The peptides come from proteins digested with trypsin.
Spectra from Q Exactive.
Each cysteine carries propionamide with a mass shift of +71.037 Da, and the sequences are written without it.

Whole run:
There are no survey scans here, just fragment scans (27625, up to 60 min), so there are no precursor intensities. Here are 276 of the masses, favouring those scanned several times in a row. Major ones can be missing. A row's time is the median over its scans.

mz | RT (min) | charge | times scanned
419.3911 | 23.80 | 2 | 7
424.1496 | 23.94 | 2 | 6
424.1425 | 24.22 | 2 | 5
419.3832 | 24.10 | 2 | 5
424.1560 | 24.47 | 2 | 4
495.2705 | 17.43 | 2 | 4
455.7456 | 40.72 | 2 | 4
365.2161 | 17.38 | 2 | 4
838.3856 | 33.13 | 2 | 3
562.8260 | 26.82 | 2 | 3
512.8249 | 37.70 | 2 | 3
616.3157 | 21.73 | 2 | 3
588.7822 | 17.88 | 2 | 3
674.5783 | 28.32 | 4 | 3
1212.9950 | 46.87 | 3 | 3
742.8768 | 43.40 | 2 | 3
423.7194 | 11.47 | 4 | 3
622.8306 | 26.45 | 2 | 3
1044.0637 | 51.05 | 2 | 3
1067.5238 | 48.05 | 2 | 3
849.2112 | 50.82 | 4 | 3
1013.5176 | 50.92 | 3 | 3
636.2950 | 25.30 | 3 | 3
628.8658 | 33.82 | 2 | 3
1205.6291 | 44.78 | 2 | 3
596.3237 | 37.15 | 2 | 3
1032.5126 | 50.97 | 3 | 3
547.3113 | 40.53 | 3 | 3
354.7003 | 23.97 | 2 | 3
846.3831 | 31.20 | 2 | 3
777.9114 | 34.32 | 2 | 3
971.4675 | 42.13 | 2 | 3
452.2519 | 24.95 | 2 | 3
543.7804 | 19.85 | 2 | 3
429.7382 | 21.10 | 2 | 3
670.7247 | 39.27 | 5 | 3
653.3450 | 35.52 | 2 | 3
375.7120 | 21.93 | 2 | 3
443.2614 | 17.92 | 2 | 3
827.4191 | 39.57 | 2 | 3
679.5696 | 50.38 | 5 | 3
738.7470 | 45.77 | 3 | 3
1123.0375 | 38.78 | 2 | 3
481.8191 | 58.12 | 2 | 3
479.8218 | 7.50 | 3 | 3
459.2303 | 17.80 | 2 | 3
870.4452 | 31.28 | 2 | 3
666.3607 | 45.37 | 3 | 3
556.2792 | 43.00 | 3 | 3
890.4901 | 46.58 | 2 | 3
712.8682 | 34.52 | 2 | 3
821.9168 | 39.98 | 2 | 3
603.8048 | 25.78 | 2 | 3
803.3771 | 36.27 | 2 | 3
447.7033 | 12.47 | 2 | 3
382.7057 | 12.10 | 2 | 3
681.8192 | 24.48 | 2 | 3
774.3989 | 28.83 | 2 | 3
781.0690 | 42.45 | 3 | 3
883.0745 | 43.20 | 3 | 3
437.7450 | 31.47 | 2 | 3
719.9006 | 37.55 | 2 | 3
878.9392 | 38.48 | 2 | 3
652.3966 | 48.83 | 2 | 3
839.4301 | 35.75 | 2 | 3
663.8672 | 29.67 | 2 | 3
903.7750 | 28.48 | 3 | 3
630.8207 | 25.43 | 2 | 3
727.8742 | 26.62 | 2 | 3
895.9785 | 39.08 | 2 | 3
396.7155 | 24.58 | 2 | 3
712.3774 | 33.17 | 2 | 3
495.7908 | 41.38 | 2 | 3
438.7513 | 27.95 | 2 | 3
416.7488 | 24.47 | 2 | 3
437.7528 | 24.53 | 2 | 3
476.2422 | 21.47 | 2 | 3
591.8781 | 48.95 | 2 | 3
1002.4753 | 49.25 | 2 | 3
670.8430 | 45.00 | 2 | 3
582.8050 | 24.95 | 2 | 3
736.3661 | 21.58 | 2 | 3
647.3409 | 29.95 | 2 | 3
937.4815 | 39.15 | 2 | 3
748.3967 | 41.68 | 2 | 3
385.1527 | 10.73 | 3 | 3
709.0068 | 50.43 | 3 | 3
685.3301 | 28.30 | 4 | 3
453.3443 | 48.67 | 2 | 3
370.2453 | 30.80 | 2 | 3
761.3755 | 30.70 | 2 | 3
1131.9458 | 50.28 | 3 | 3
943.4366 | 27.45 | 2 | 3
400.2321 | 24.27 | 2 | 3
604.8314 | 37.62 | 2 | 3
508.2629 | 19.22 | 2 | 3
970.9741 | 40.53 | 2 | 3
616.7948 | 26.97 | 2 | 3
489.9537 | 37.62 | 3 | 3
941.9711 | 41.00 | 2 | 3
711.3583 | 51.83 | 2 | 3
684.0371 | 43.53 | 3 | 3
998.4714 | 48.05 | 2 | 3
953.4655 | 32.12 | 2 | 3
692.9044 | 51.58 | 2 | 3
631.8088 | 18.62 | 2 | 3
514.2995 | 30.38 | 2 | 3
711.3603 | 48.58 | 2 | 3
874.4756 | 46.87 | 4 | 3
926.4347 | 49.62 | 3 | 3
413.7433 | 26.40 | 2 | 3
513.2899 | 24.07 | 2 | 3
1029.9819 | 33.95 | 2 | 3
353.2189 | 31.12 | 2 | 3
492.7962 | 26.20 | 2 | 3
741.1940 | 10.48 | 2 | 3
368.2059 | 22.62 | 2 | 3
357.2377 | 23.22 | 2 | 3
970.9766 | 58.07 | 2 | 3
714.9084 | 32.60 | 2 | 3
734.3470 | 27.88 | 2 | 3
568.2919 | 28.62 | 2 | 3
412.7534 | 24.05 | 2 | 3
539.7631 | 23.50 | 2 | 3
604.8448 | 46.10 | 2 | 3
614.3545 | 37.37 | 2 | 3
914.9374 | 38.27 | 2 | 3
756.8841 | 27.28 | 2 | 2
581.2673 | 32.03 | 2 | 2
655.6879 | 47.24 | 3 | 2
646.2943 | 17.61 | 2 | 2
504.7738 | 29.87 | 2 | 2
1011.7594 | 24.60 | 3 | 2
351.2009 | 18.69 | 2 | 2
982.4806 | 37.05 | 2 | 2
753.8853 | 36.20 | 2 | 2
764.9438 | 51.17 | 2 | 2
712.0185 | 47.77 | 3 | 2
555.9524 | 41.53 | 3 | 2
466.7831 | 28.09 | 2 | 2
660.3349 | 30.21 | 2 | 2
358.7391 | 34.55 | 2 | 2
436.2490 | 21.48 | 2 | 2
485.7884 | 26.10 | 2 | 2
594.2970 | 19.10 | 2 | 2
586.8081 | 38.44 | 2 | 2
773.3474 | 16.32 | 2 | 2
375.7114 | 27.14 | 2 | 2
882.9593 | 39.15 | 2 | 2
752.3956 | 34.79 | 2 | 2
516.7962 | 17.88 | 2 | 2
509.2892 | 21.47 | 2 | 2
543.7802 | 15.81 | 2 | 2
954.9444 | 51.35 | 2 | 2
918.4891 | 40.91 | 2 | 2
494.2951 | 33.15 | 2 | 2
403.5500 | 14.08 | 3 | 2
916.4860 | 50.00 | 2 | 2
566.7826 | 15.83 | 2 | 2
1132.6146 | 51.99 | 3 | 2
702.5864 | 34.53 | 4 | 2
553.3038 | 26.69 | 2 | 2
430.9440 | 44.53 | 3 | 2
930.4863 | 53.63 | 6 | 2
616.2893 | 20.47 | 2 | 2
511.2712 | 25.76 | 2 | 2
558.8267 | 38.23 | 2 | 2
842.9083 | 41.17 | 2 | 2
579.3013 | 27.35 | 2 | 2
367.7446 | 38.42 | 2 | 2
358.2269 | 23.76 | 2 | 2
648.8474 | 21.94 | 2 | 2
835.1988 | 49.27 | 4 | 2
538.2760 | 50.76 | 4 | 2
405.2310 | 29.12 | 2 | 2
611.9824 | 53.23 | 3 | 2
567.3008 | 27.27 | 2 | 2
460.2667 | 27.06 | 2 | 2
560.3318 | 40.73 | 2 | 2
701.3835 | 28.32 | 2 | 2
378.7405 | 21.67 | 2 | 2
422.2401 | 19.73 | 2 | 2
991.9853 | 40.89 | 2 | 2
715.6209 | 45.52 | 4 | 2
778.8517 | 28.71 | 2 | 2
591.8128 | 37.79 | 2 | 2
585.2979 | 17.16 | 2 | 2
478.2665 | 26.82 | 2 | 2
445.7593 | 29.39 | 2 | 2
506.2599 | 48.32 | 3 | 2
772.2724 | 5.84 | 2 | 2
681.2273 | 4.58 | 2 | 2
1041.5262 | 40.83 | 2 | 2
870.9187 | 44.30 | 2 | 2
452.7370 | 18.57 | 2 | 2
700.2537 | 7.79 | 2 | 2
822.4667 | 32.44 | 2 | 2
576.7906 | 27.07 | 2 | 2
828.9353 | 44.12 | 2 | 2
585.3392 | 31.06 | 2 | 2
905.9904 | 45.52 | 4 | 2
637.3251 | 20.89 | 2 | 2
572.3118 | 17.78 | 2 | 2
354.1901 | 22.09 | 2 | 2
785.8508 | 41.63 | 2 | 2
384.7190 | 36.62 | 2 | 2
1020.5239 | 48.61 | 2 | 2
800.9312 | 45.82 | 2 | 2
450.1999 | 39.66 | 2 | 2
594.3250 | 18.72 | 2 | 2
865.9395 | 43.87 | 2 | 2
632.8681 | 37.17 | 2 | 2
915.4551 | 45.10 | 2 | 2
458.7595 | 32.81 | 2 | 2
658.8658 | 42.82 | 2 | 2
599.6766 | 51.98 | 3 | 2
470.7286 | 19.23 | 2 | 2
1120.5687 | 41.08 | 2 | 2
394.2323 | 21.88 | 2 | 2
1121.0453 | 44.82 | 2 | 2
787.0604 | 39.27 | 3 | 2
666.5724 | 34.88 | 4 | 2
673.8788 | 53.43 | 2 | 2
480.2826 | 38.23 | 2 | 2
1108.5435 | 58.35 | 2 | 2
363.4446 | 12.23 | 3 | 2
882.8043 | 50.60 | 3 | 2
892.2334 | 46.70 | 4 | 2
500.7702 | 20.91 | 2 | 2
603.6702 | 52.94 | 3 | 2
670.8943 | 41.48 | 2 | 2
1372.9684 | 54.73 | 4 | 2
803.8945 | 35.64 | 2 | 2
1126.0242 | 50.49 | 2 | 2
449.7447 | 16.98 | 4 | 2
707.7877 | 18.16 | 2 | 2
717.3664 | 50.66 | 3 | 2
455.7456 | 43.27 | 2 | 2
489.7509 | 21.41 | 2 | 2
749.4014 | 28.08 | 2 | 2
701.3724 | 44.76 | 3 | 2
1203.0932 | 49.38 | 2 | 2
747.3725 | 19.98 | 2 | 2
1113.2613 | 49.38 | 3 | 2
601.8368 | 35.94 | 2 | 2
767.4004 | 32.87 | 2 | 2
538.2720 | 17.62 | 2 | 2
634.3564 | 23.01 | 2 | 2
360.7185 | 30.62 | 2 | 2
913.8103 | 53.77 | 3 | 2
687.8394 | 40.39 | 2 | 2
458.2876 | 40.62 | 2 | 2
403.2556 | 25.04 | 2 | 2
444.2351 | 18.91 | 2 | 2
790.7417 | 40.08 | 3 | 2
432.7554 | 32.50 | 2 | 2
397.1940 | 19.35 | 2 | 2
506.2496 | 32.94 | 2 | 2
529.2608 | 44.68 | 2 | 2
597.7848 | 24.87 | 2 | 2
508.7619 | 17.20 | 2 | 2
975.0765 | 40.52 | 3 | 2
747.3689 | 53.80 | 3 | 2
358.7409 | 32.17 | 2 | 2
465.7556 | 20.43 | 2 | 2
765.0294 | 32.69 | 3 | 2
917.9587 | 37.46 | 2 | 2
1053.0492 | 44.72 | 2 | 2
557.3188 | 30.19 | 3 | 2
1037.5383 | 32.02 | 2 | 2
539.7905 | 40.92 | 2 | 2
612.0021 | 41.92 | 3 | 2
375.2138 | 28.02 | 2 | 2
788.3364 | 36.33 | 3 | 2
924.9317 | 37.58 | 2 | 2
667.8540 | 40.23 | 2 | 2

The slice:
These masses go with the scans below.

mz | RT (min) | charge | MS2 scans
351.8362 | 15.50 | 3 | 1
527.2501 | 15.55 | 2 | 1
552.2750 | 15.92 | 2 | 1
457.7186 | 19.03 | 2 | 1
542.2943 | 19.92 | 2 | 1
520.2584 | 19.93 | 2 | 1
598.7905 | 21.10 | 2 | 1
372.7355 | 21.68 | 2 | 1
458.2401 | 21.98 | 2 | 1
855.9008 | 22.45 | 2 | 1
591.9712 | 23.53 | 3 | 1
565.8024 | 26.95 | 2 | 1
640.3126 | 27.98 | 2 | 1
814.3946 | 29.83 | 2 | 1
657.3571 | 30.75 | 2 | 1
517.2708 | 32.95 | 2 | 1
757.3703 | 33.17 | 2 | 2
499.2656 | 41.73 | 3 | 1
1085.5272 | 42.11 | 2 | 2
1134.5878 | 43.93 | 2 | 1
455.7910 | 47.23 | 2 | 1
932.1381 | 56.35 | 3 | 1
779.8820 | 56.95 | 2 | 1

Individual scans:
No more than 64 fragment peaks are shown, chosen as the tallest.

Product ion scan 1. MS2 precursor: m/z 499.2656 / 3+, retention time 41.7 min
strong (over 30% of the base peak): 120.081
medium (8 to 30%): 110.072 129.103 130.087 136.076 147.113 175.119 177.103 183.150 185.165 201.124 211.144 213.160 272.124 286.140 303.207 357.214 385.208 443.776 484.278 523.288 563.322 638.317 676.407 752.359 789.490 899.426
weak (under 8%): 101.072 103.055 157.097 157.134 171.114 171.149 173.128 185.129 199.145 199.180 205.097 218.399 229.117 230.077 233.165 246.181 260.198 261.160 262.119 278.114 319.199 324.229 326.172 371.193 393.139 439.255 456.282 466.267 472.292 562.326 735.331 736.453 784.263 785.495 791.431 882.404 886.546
Ion assignments:
ion	m/z
imm(F)	120.08
a2	129.10
y1-NH3	130.09
imm(Y)	136.08
y1	147.11
b2	157.10
internal IV-CO	185.17
internal DI-CO	201.12
internal IV	213.16
internal DI	229.12
internal ND	230.08
internal IF-CO	233.17
y2	246.18
internal IF	261.16
internal FN	262.12
b3	272.12
internal GYG	278.11
internal GDI	286.14
y3	303.21
a4	357.21
b4	385.21
internal DGYG	393.14
a5	456.28
y4	466.27
b5	484.28
y5	523.29
y6	638.32
y7-NH3	735.33
y7	752.36
y8-NH3	882.40
y8	899.43
Putative peptide: VGDIVIFNDGYGVK
Confidence in the match: very strong

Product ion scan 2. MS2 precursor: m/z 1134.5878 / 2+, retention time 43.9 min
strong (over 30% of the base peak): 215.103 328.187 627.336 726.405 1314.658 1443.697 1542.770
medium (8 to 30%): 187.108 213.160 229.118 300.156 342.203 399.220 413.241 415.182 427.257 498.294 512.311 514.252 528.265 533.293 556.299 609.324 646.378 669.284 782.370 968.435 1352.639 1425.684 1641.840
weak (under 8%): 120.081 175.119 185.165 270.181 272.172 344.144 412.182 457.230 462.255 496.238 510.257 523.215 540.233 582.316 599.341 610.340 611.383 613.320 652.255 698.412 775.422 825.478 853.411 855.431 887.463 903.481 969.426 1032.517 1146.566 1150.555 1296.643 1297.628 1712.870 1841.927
Ion assignments:
ion	m/z
internal VL-CO	185.17
a2	187.11
internal VL	213.16
b2	215.10
internal VE	229.12
internal AVV	270.18
internal VEA	300.16
b3	328.19
internal LVE	342.20
internal EPAN	412.18
internal LVEA	413.24
b4	427.26
y4	462.26
y5	533.29
b5	556.30
a6	599.34
b6-H2O	609.32
b6	627.34
y6	646.38
internal PANEQE	669.28
a7	698.41
b7	726.41
y7	775.42
b8	825.48
y8	903.48
y9	1032.52
y10	1146.57
y12-H2O	1296.64
y12-NH3	1297.63
y12	1314.66
y13-H2O	1425.68
y13	1443.70
y14	1542.77
y15	1641.84
y16	1712.87
y17	1841.93
Putative peptide: DVLVEAVVEPANEQEIADTVK
Confidence in the match: very strong

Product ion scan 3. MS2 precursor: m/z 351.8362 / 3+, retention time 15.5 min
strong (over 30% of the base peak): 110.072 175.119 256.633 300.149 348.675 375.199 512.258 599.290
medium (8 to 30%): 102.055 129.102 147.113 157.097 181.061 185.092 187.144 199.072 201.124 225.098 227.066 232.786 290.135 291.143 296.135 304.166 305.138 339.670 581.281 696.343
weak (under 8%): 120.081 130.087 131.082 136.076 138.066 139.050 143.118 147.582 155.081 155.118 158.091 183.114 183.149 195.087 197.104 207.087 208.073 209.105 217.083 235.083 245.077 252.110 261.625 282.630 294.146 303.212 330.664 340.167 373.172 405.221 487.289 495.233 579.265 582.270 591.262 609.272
Ion assignments:
ion	m/z
a1	102.06
imm(H)	110.07
internal PS-CO	157.10
y1-NH3	158.09
y1	175.12
internal PS	185.09
internal SH-CO	197.10
internal SH-H2O	207.09
internal HA	209.11
a2	217.08
internal SH	225.10
b2-H2O	227.07
y6³⁺	232.79
b2	245.08
y4²⁺	256.63
y5-H2O²⁺	291.14
internal SHA	296.14
y5²⁺	300.15
y6-H2O²⁺	339.67
y6²⁺	348.68
y3	375.20
y7²⁺	405.22
y4-NH3	495.23
y4	512.26
y5-H2O	581.28
y5	599.29
y6	696.34
Putative peptide: EDLPSHAER
Confidence in the match: very strong

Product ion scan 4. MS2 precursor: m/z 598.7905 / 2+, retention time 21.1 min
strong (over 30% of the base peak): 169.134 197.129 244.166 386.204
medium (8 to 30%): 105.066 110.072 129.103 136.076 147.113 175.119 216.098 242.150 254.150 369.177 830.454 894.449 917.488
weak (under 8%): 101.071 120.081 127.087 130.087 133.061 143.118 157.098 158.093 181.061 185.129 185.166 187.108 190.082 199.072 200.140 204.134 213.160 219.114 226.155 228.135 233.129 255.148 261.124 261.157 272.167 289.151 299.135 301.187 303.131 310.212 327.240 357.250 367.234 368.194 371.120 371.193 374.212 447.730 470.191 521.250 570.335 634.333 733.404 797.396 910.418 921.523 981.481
Ion assignments:
ion	m/z
imm(Q)	101.07
imm(Y)	136.08
y1-NH3	158.09
y1	175.12
b2-NH3	199.07
b2	216.10
y5²⁺	261.12
b3	303.13
y4	374.21
y8²⁺	447.73
y5	521.25
y6-CH4SO	570.34
y6	634.33
y7-CH4SO	733.40
y7	797.40
y8-CH4SO	830.45
y8	894.45
y9-CH4SO	917.49
y9	981.48
Putative peptide: SQSPYLM(ox)AGAR
Confidence in the match: very strong

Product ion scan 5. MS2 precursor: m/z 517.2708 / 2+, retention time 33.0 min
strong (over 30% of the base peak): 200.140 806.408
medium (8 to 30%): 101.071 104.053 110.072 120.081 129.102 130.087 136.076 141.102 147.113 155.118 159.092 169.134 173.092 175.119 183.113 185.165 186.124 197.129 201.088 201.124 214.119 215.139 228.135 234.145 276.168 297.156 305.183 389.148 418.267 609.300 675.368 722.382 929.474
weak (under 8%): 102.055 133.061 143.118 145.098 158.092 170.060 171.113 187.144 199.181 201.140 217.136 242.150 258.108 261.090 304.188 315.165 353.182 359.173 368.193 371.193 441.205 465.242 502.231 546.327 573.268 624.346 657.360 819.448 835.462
Ion assignments:
ion	m/z
imm(Q)	101.07
imm(E)	102.06
imm(M)	104.05
y1-H2O	129.10
y1-NH3	130.09
y1	147.11
a2	200.14
y4-NH3²⁺	201.12
b2	228.14
y2	234.15
y3	305.18
internal EQL-H2O	353.18
b3	359.17
internal EQL	371.19
internal MEQ	389.15
y4	418.27
internal LMEQ	502.23
y5	546.33
y6-H2O	657.36
y6	675.37
y7	806.41
Putative peptide: NLMEQLASK
Confidence in the match: very strong

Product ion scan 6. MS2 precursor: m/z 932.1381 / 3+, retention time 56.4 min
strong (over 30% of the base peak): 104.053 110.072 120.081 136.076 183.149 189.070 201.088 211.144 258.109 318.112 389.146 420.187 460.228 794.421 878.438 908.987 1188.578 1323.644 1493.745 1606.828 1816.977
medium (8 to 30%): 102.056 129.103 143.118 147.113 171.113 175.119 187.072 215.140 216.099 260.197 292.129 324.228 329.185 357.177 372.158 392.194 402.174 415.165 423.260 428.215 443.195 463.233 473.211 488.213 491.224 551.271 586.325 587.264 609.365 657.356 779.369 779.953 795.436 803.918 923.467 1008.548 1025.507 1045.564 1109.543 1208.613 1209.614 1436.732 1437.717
Ion assignments:
ion	m/z
imm(E)	102.06
imm(M)	104.05
imm(H)	110.07
imm(F)	120.08
y1-H2O	129.10
imm(Y)	136.08
internal AV-CO	143.12
y1	147.11
internal AV	171.11
internal PI-CO	183.15
internal GE	187.07
b2	189.07
internal EA	201.09
internal PI	211.14
internal GAS	216.10
internal GEA	258.11
y2	260.20
internal SGF	292.13
b3	318.11
internal PII	324.23
y5²⁺	329.19
internal GEAV	357.18
b4	389.15
y3	423.26
b5	488.21
y4	586.33
internal PIIGLD	609.37
y5	657.36
y6	794.42
y13²⁺	803.92
y15²⁺	908.99
y7	923.47
y8	1109.54
b13	1188.58
y9	1208.61
y9+i	1209.61
y10	1323.64
y11	1436.73
y12	1493.75
y13	1606.83
y15	1816.98
Putative peptide: MGEAVAGASGFPIIGLDVWEHAYYLK
Confidence in the match: very strong

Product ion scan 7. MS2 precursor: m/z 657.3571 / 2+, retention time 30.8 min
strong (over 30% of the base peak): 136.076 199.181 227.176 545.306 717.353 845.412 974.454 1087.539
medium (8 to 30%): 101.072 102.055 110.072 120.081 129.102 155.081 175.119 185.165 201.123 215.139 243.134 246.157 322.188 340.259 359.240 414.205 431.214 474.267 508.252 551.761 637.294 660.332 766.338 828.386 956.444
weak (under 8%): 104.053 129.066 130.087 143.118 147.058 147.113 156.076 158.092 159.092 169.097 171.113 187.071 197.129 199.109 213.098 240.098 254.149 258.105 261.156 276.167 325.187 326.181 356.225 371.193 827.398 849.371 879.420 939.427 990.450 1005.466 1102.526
Ion assignments:
ion	m/z
imm(Q)	101.07
imm(E)	102.06
y1-NH3	158.09
y1	175.12
internal DA	187.07
a2	199.18
internal IE-CO	215.14
b2	227.18
internal IE	243.13
y2	246.16
b3	340.26
y3	359.24
internal IEQ	371.19
y8-H2O²⁺	414.21
y4	474.27
y5	545.31
y6	660.33
y7	717.35
y8-H2O	827.40
y8-NH3	828.39
y8	845.41
y9-H2O	956.44
y9	974.45
y10	1087.54
Putative peptide: LLIEQGDADIAR
Confidence in the match: very strong

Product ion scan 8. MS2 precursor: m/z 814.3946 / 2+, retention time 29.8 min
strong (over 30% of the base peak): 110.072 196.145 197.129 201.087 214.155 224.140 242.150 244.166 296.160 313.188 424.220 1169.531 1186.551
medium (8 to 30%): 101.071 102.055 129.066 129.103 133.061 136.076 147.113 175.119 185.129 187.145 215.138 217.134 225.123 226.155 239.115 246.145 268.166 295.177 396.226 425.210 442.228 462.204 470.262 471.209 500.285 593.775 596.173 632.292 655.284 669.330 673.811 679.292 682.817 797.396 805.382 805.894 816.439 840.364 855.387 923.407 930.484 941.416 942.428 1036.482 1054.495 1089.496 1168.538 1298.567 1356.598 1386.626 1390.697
Ion assignments:
ion	m/z
a1	101.07
imm(E)	102.06
imm(H)	110.07
y1	133.06
internal LA	185.13
internal TL-CO	187.15
internal TL-H2O	197.13
internal AE	201.09
a2	214.16
internal TL	215.14
b2-H2O	224.14
b2-NH3	225.12
b2	242.15
y2	246.15
b3-H2O	295.18
b3-NH3	296.16
b3	313.19
b4-H2O	424.22
b4	442.23
y11²⁺	593.78
b12-H2O²⁺	632.29
internal PFSGEH	655.28
y6	669.33
b13-H2O²⁺	682.82
precursor-H2O²⁺	805.38
y8	855.39
y9	942.43
y10	1089.50
y11-H2O	1168.54
y11-NH3	1169.53
y11	1186.55
y12-NH3	1298.57
y13	1386.63
Putative peptide: QLAEPFSGEHGQTLN
Confidence in the match: very strong

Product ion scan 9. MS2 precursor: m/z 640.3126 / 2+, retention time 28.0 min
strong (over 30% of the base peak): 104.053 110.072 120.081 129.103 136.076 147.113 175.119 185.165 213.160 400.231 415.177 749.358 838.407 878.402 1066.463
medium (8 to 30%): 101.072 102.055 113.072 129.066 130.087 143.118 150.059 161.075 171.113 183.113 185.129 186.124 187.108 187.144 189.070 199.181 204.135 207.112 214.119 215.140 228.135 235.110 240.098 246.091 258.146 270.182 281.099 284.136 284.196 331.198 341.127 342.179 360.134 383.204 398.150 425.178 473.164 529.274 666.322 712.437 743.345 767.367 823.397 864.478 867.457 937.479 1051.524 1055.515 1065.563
Ion assignments:
ion	m/z
imm(Q)	101.07
imm(E)	102.06
imm(M)	104.05
imm(Y)	136.08
y1	175.12
a2	185.17
b2	213.16
b3	270.18
y3	400.23
y4	529.27
y6	749.36
y7	878.40
y9	1066.46
Putative peptide: LVGMEGYEPQR at M+1
Confidence in the match: very strong

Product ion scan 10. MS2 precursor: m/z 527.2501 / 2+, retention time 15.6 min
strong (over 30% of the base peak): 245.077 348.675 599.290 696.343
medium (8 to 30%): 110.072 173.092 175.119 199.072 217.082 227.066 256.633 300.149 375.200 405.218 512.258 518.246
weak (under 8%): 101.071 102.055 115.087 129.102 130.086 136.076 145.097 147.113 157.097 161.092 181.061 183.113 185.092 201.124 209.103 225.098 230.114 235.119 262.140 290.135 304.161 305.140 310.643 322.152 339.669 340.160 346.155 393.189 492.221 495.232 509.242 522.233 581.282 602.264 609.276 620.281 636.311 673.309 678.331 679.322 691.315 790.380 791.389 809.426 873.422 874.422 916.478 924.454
The same neutral mass as scan 3, at another charge and at about the same time. Shared peaks include scan 3's y3, y4, y4²⁺, y5, y5²⁺, y6, y6²⁺ and y7²⁺.
Ion assignments:
ion	m/z
a1	102.06
imm(H)	110.07
internal PS-CO	157.10
y1	175.12
internal PS	185.09
internal HA	209.10
a2	217.08
internal SH	225.10
b2-H2O	227.07
b2	245.08
y4²⁺	256.63
y5²⁺	300.15
y2	304.16
internal PSH	322.15
y6-H2O²⁺	339.67
b6²⁺	340.16
y6²⁺	348.68
y3	375.20
internal PSHA	393.19
y7²⁺	405.22
y4-NH3	495.23
y4	512.26
precursor-H2O²⁺	518.25
internal PSHAE	522.23
y5-H2O	581.28
y5	599.29
y6-H2O	678.33
y6-NH3	679.32
y6	696.34
y7	809.43
y8	924.45
Putative peptide: EDLPSHAER
Confidence in the match: strong

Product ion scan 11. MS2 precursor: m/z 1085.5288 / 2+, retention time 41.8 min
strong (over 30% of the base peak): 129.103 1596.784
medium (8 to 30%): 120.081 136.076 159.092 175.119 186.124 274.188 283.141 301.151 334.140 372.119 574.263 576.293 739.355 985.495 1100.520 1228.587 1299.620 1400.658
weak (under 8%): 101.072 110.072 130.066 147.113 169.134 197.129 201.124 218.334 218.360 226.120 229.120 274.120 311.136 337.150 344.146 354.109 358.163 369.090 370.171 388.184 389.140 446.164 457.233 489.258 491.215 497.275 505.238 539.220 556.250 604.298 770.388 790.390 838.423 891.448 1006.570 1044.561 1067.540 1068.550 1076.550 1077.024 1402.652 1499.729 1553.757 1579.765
Ion assignments:
ion	m/z
imm(Q)	101.07
imm(F)	120.08
imm(Y)	136.08
imm(W)	159.09
internal PV-CO	169.13
y1	175.12
internal GK	186.12
internal PV	197.13
internal VT	201.12
b2	274.12
internal N(deam)GK	301.15
b3-NH3	372.12
internal SN(deam)GK	388.18
b3	389.14
b4	446.16
y3	489.26
internal PVTAQ	497.28
b5-H2O	556.25
b5	574.26
y4	576.29
y5	739.36
b7	770.39
y13-NH3²⁺	790.39
y6	838.42
y15²⁺	891.45
y7	985.50
precursor-NH3²⁺	1077.02
y8	1100.52
y9	1228.59
y10	1299.62
y11	1400.66
y12	1499.73
y13-NH3	1579.77
y13	1596.78
Putative peptide: WSN(deam)GKPVTAQDFVYSWQR
Confidence in the match: very strong

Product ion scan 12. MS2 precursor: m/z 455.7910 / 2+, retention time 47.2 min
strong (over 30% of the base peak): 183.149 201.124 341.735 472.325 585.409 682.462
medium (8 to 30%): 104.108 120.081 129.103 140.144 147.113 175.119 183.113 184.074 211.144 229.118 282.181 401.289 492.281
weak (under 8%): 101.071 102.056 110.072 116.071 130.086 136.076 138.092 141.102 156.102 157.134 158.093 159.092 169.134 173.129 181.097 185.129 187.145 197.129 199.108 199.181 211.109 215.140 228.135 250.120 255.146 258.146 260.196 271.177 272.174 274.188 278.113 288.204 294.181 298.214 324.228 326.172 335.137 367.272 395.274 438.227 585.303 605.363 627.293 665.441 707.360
Ion assignments:
ion	m/z
internal LA-CO	157.13
y1-NH3	158.09
y1	175.12
internal LP-CO	183.15
internal LA	185.13
a2	201.12
b2-H2O	211.11
internal LP	211.14
b2	229.12
y2-NH3	271.18
internal PLA	282.18
y2	288.20
internal LAL	298.21
internal LPL	324.23
b3	326.17
y6²⁺	341.74
y3	401.29
y4	472.33
b5-H2O	492.28
y5	585.41
b6-H2O	605.36
y6-NH3	665.44
y6	682.46
Putative peptide: DLPLALLR
Confidence in the match: very strong

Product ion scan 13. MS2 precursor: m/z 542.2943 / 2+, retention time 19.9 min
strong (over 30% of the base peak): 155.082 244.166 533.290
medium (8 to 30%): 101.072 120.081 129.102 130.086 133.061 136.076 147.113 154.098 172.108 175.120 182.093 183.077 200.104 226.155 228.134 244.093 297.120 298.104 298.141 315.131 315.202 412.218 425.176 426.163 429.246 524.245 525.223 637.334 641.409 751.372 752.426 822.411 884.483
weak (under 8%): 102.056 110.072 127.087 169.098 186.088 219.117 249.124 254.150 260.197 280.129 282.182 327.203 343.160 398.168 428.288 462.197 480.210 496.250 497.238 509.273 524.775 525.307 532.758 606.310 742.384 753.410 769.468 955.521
Ion assignments:
ion	m/z
a1	101.07
y1-H2O	129.10
y1-NH3	130.09
y1	147.11
internal AP	169.10
a2	172.11
b2-H2O	182.09
b2-NH3	183.08
internal NA	186.09
b2	200.10
y2-H2O	226.16
internal QV	228.13
internal DQ	244.09
y2	244.17
b3-H2O	297.12
b3-NH3	298.10
b3	315.13
y3	315.20
internal VLN	327.20
internal DQV	343.16
y4-NH3	412.22
b4-H2O	425.18
b4-NH3	426.16
y4	429.25
b5-H2O	524.25
y5-NH3	525.31
precursor-H2O²⁺	533.29
b6-H2O	637.33
b7-H2O	751.37
y7-NH3	752.43
b8-H2O	822.41
y8	884.48
y9	955.52
Putative peptide: QADQVLNAPK
Confidence in the match: very strong

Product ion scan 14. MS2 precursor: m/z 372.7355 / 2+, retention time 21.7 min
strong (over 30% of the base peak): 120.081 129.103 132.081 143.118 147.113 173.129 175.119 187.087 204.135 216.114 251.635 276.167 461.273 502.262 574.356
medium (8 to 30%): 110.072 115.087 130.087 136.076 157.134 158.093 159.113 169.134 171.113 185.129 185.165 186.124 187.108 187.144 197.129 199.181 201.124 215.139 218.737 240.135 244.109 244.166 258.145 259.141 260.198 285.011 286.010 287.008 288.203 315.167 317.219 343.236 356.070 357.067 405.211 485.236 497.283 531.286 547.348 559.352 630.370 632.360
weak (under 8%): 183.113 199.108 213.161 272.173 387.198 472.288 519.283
Ion assignments:
ion	m/z
y1-H2O	129.10
y1-NH3	130.09
a2	143.12
y1	147.11
b2	171.11
y2-H2O	186.12
y2-NH3	187.11
y2	204.14
internal ISG-H2O	240.14
internal ISG	258.15
internal SGIG	315.17
y3	317.22
y5	461.27
y6	574.36
Putative peptide: AVISGIGK
Confidence in the match: moderate

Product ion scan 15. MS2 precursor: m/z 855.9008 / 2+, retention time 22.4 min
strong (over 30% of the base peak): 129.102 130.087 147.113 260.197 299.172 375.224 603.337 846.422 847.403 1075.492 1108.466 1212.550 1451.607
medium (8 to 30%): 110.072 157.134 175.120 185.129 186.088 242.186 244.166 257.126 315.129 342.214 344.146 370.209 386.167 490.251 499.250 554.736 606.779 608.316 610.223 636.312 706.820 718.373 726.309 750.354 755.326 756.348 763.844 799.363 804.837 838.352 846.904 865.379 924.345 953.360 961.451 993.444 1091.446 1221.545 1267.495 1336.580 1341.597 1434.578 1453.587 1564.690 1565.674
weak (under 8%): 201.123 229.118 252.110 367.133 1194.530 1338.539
Ion assignments:
ion	m/z
imm(H)	110.07
y1-H2O	129.10
y1-NH3	130.09
y1	147.11
a2	157.13
b2	185.13
internal AN	186.09
internal DI-CO	201.12
internal DI	229.12
y2-H2O	242.19
internal HN	252.11
internal ANA	257.13
y2	260.20
b3	299.17
internal NAE	315.13
a4	342.21
internal DID	344.15
b4	370.21
y3	375.22
internal ANAE	386.17
y4	490.25
b5	499.25
b11²⁺	554.74
y5	603.34
y11²⁺	606.78
a6	608.32
b6	636.31
y13²⁺	706.82
b14²⁺	726.31
b7	750.35
y14-NH3²⁺	755.33
y14²⁺	763.84
y15²⁺	799.36
y8	846.42
precursor-H2O²⁺	846.90
b8	865.38
y9	961.45
b10	993.44
y10	1075.49
b11-NH3	1091.45
b11	1108.47
y11-H2O	1194.53
y11	1212.55
b12	1221.55
b13	1336.58
y12	1341.60
b14-NH3	1434.58
b14	1451.61
b15	1564.69
Putative peptide: IANAEHNDGADIDDLK
Confidence in the match: very strong

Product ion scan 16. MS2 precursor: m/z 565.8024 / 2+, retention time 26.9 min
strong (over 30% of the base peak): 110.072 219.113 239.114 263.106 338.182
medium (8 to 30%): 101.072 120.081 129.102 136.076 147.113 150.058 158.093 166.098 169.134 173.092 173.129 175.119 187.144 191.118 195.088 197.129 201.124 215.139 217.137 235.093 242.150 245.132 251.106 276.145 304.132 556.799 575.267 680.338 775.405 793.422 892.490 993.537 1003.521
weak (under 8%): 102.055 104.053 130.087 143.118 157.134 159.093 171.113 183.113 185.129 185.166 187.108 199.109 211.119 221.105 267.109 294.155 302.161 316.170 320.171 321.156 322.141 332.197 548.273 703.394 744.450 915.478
Ion assignments:
ion	m/z
imm(H)	110.07
imm(Y)	136.08
internal LG-CO	143.12
y1-NH3	158.09
internal LG	171.11
internal TV-CO	173.13
y1	175.12
internal TV-H2O	183.11
internal TV	201.12
a2	211.12
b2-H2O	221.11
b2	239.11
b3-H2O	320.17
y2-NH3	321.16
b3	338.18
precursor-H2O²⁺	556.80
y6	680.34
b8-H2O	775.41
b8	793.42
y8	892.49
y9	993.54
Putative peptide: HTVLGGLDYR
Confidence in the match: very strong

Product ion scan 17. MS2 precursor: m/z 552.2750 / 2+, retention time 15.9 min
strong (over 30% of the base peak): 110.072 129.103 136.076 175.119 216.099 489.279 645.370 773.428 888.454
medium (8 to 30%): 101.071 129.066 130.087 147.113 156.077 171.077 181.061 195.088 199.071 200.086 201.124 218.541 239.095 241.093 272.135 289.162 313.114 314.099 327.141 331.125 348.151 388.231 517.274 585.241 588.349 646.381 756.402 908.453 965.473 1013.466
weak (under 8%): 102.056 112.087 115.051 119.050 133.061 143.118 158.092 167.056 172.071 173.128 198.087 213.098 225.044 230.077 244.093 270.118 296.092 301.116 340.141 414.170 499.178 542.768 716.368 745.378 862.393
Ion assignments:
ion	m/z
imm(Q)	101.07
imm(R-NH3)	112.09
y1-NH3	158.09
internal VT-CO	173.13
y1	175.12
b2-H2O	198.09
b2-NH3	199.07
internal VT	201.12
b2	216.10
internal ND	230.08
internal DQ	244.09
y2-NH3	272.14
y2	289.16
internal DQG	301.12
b3-H2O	313.11
b3-NH3	314.10
b3	331.13
y3	388.23
y4	489.28
b5-NH3	499.18
y5	588.35
y6	645.37
y7-NH3	756.40
y7	773.43
y8	888.45
Putative peptide: TNDQGVTVNR
Confidence in the match: very strong

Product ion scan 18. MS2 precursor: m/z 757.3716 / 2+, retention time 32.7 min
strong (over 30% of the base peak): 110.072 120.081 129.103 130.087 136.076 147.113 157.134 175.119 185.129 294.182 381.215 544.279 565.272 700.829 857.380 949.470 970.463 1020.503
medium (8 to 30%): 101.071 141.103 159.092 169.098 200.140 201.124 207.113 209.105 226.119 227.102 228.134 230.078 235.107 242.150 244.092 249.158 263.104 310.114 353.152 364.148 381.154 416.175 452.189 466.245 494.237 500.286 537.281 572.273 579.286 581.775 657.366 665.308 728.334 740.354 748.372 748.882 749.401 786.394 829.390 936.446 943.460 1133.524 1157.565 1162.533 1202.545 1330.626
Ion assignments:
ion	m/z
imm(H)	110.07
imm(F)	120.08
y1-H2O	129.10
y1-NH3	130.09
imm(Y)	136.08
y1	147.11
a2	157.13
b2	185.13
internal AY-CO	207.11
internal HA	209.11
internal AY	235.11
b3	242.15
internal AGD	244.09
y2	294.18
internal GDH	310.11
internal AYE	364.15
internal AGDH	381.15
y3	381.22
b5	494.24
a6	537.28
y4	544.28
b6	565.27
y9²⁺	579.29
y5	657.37
y11²⁺	665.31
y12²⁺	700.83
b7	728.33
precursor-H2O²⁺	748.37
a8	829.39
b8	857.38
y7	949.47
b9	970.46
y8	1020.50
b10	1133.52
y9	1157.57
b11-H2O	1202.55
Putative peptide: LAGDHAYEIYSFK
Confidence in the match: very strong

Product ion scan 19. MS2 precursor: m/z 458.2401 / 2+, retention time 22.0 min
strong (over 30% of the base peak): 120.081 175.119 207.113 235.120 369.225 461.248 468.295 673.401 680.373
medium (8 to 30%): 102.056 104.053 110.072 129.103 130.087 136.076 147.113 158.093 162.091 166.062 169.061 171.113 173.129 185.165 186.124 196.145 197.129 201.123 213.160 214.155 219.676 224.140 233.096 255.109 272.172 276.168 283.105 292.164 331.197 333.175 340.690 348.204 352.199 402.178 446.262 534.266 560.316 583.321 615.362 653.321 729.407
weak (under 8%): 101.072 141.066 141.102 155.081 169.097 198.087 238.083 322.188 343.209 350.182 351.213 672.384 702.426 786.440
Ion assignments:
ion	m/z
a1	102.06
imm(F)	120.08
y1-NH3	158.09
b2-H2O	169.06
y1	175.12
y2	272.17
b4-H2O	283.11
y3-H2O	351.21
y3-NH3	352.20
y3	369.23
y4	468.30
y5	615.36
y6	672.38
y7	729.41
Putative peptide: EGGGFVPPR
Confidence in the match: very strong

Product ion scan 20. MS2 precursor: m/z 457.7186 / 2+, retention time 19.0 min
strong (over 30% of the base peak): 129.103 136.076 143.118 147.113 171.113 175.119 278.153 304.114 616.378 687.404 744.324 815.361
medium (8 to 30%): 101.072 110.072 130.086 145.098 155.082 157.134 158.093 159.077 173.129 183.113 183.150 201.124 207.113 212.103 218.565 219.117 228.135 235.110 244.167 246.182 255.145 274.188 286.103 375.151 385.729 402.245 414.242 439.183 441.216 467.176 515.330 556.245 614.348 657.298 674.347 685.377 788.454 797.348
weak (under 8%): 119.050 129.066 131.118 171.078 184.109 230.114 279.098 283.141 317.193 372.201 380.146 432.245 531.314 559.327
Ion assignments:
ion	m/z
y1-H2O	129.10
y1-NH3	130.09
imm(Y)	136.08
a2	143.12
y1	147.11
internal AS	159.08
b2	171.11
y2	278.15
internal DY	279.10
internal STD-H2O	286.10
internal STD	304.11
internal ASTD	375.15
internal TDY	380.15
y3	441.22
internal STDY	467.18
y4	556.25
y5	657.30
y6	744.32
y7-H2O	797.35
y7	815.36
Putative peptide: VASTDYMK
Confidence in the match: very strong

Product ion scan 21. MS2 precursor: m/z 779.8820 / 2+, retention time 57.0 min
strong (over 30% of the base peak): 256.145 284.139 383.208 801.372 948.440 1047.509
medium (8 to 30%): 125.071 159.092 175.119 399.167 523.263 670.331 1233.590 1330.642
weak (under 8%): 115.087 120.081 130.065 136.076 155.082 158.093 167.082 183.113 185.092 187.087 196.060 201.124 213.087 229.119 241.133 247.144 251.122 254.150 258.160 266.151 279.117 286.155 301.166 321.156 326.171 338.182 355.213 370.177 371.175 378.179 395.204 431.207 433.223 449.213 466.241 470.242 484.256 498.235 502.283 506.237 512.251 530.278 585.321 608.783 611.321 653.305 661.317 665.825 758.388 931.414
Ion assignments:
ion	m/z
imm(F)	120.08
imm(Y)	136.08
y1-NH3	158.09
imm(W)	159.09
y1	175.12
internal DP-CO	185.09
a2	201.12
internal DP	213.09
b2	229.12
internal VF	247.14
internal FM-CO	251.12
internal PW-CO	256.15
internal WV-CO	258.16
internal FM	279.12
internal PW	284.14
internal WV	286.16
y2-NH3	321.16
b3	326.17
y2	338.18
y3-NH3	378.18
internal PWV	383.21
y3	395.20
internal DPW	399.17
internal WVF	433.22
y4-NH3	449.21
y4	466.24
a4	484.26
internal DPWV	498.24
y5-NH3	506.24
b4	512.25
y5	523.26
internal PWVF	530.28
y10-NH3²⁺	608.78
b5	611.32
y6-NH3	653.31
internal PWVFM	661.32
y11²⁺	665.83
y6	670.33
b6	758.39
y7	801.37
y8-NH3	931.41
y8	948.44
y9	1047.51
y10	1233.59
y11	1330.64
Putative peptide: LDPWVFMFGAGYR
Confidence in the match: very strong

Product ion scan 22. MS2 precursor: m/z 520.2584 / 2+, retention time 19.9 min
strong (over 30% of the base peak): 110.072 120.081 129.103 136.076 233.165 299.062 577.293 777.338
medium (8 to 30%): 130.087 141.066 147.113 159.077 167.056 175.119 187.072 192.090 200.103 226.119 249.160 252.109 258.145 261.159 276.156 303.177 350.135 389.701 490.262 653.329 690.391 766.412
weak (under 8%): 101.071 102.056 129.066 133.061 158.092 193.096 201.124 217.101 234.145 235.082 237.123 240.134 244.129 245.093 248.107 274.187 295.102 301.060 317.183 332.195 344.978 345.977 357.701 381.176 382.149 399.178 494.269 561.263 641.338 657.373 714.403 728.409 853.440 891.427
Ion assignments:
ion	m/z
imm(Q)	101.07
y1-H2O	129.10
y1-NH3	130.09
imm(Y)	136.08
y1	147.11
a2	159.08
b2	187.07
y5-NH3²⁺	237.12
y2-NH3	258.15
y3	332.20
b3	350.14
y5	490.26
y6	577.29
y8	853.44
Putative peptide: ADYLSGTGQK
Confidence in the match: very strong

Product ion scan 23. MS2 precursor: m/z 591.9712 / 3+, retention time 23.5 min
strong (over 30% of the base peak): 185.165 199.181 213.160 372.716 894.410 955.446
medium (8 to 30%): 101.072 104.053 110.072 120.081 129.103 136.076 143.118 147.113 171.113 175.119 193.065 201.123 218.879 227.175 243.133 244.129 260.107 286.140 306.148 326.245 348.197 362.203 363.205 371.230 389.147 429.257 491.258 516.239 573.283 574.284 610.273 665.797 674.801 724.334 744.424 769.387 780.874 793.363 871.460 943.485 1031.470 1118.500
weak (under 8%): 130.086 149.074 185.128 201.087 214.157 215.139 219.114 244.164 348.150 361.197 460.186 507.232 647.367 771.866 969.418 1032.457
Ion assignments:
ion	m/z
imm(M)	104.05
imm(H)	110.07
y1	175.12
a2	185.17
b2	213.16
b3	326.25
y5	491.26
y10-H2O²⁺	507.23
y10²⁺	516.24
y12²⁺	610.27
y13-H2O²⁺	665.80
y13²⁺	674.80
y14²⁺	724.33
y15-H2O²⁺	771.87
y15²⁺	780.87
y8	793.36
y9	894.41
y10	1031.47
y11	1118.50
Putative peptide: IVLVETSHTGNMGSTAR at M+1
Confidence in the match: very strong

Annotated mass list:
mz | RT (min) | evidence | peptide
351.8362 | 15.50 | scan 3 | EDLPSHAER
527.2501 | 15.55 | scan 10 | EDLPSHAER
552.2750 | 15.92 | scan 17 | TNDQGVTVNR
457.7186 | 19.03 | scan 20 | VASTDYMK
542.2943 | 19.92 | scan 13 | QADQVLNAPK
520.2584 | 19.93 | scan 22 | ADYLSGTGQK
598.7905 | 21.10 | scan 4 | SQSPYLM(ox)AGAR
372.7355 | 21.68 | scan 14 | AVISGIGK (uncertain)
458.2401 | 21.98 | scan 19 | EGGGFVPPR
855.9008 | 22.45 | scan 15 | IANAEHNDGADIDDLK
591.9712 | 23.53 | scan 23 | IVLVETSHTGNMGSTAR at M+1
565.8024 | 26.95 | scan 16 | HTVLGGLDYR
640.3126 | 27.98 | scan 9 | LVGMEGYEPQR at M+1
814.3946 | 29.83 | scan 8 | QLAEPFSGEHGQTLN
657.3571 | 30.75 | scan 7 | LLIEQGDADIAR
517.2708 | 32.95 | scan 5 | NLMEQLASK
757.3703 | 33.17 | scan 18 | LAGDHAYEIYSFK
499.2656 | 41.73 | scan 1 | VGDIVIFNDGYGVK
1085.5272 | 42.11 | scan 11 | WSN(deam)GKPVTAQDFVYSWQR
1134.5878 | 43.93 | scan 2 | DVLVEAVVEPANEQEIADTVK
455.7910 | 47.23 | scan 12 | DLPLALLR
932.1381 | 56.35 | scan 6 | MGEAVAGASGFPIIGLDVWEHAYYLK
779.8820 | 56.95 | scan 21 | LDPWVFMFGAGYR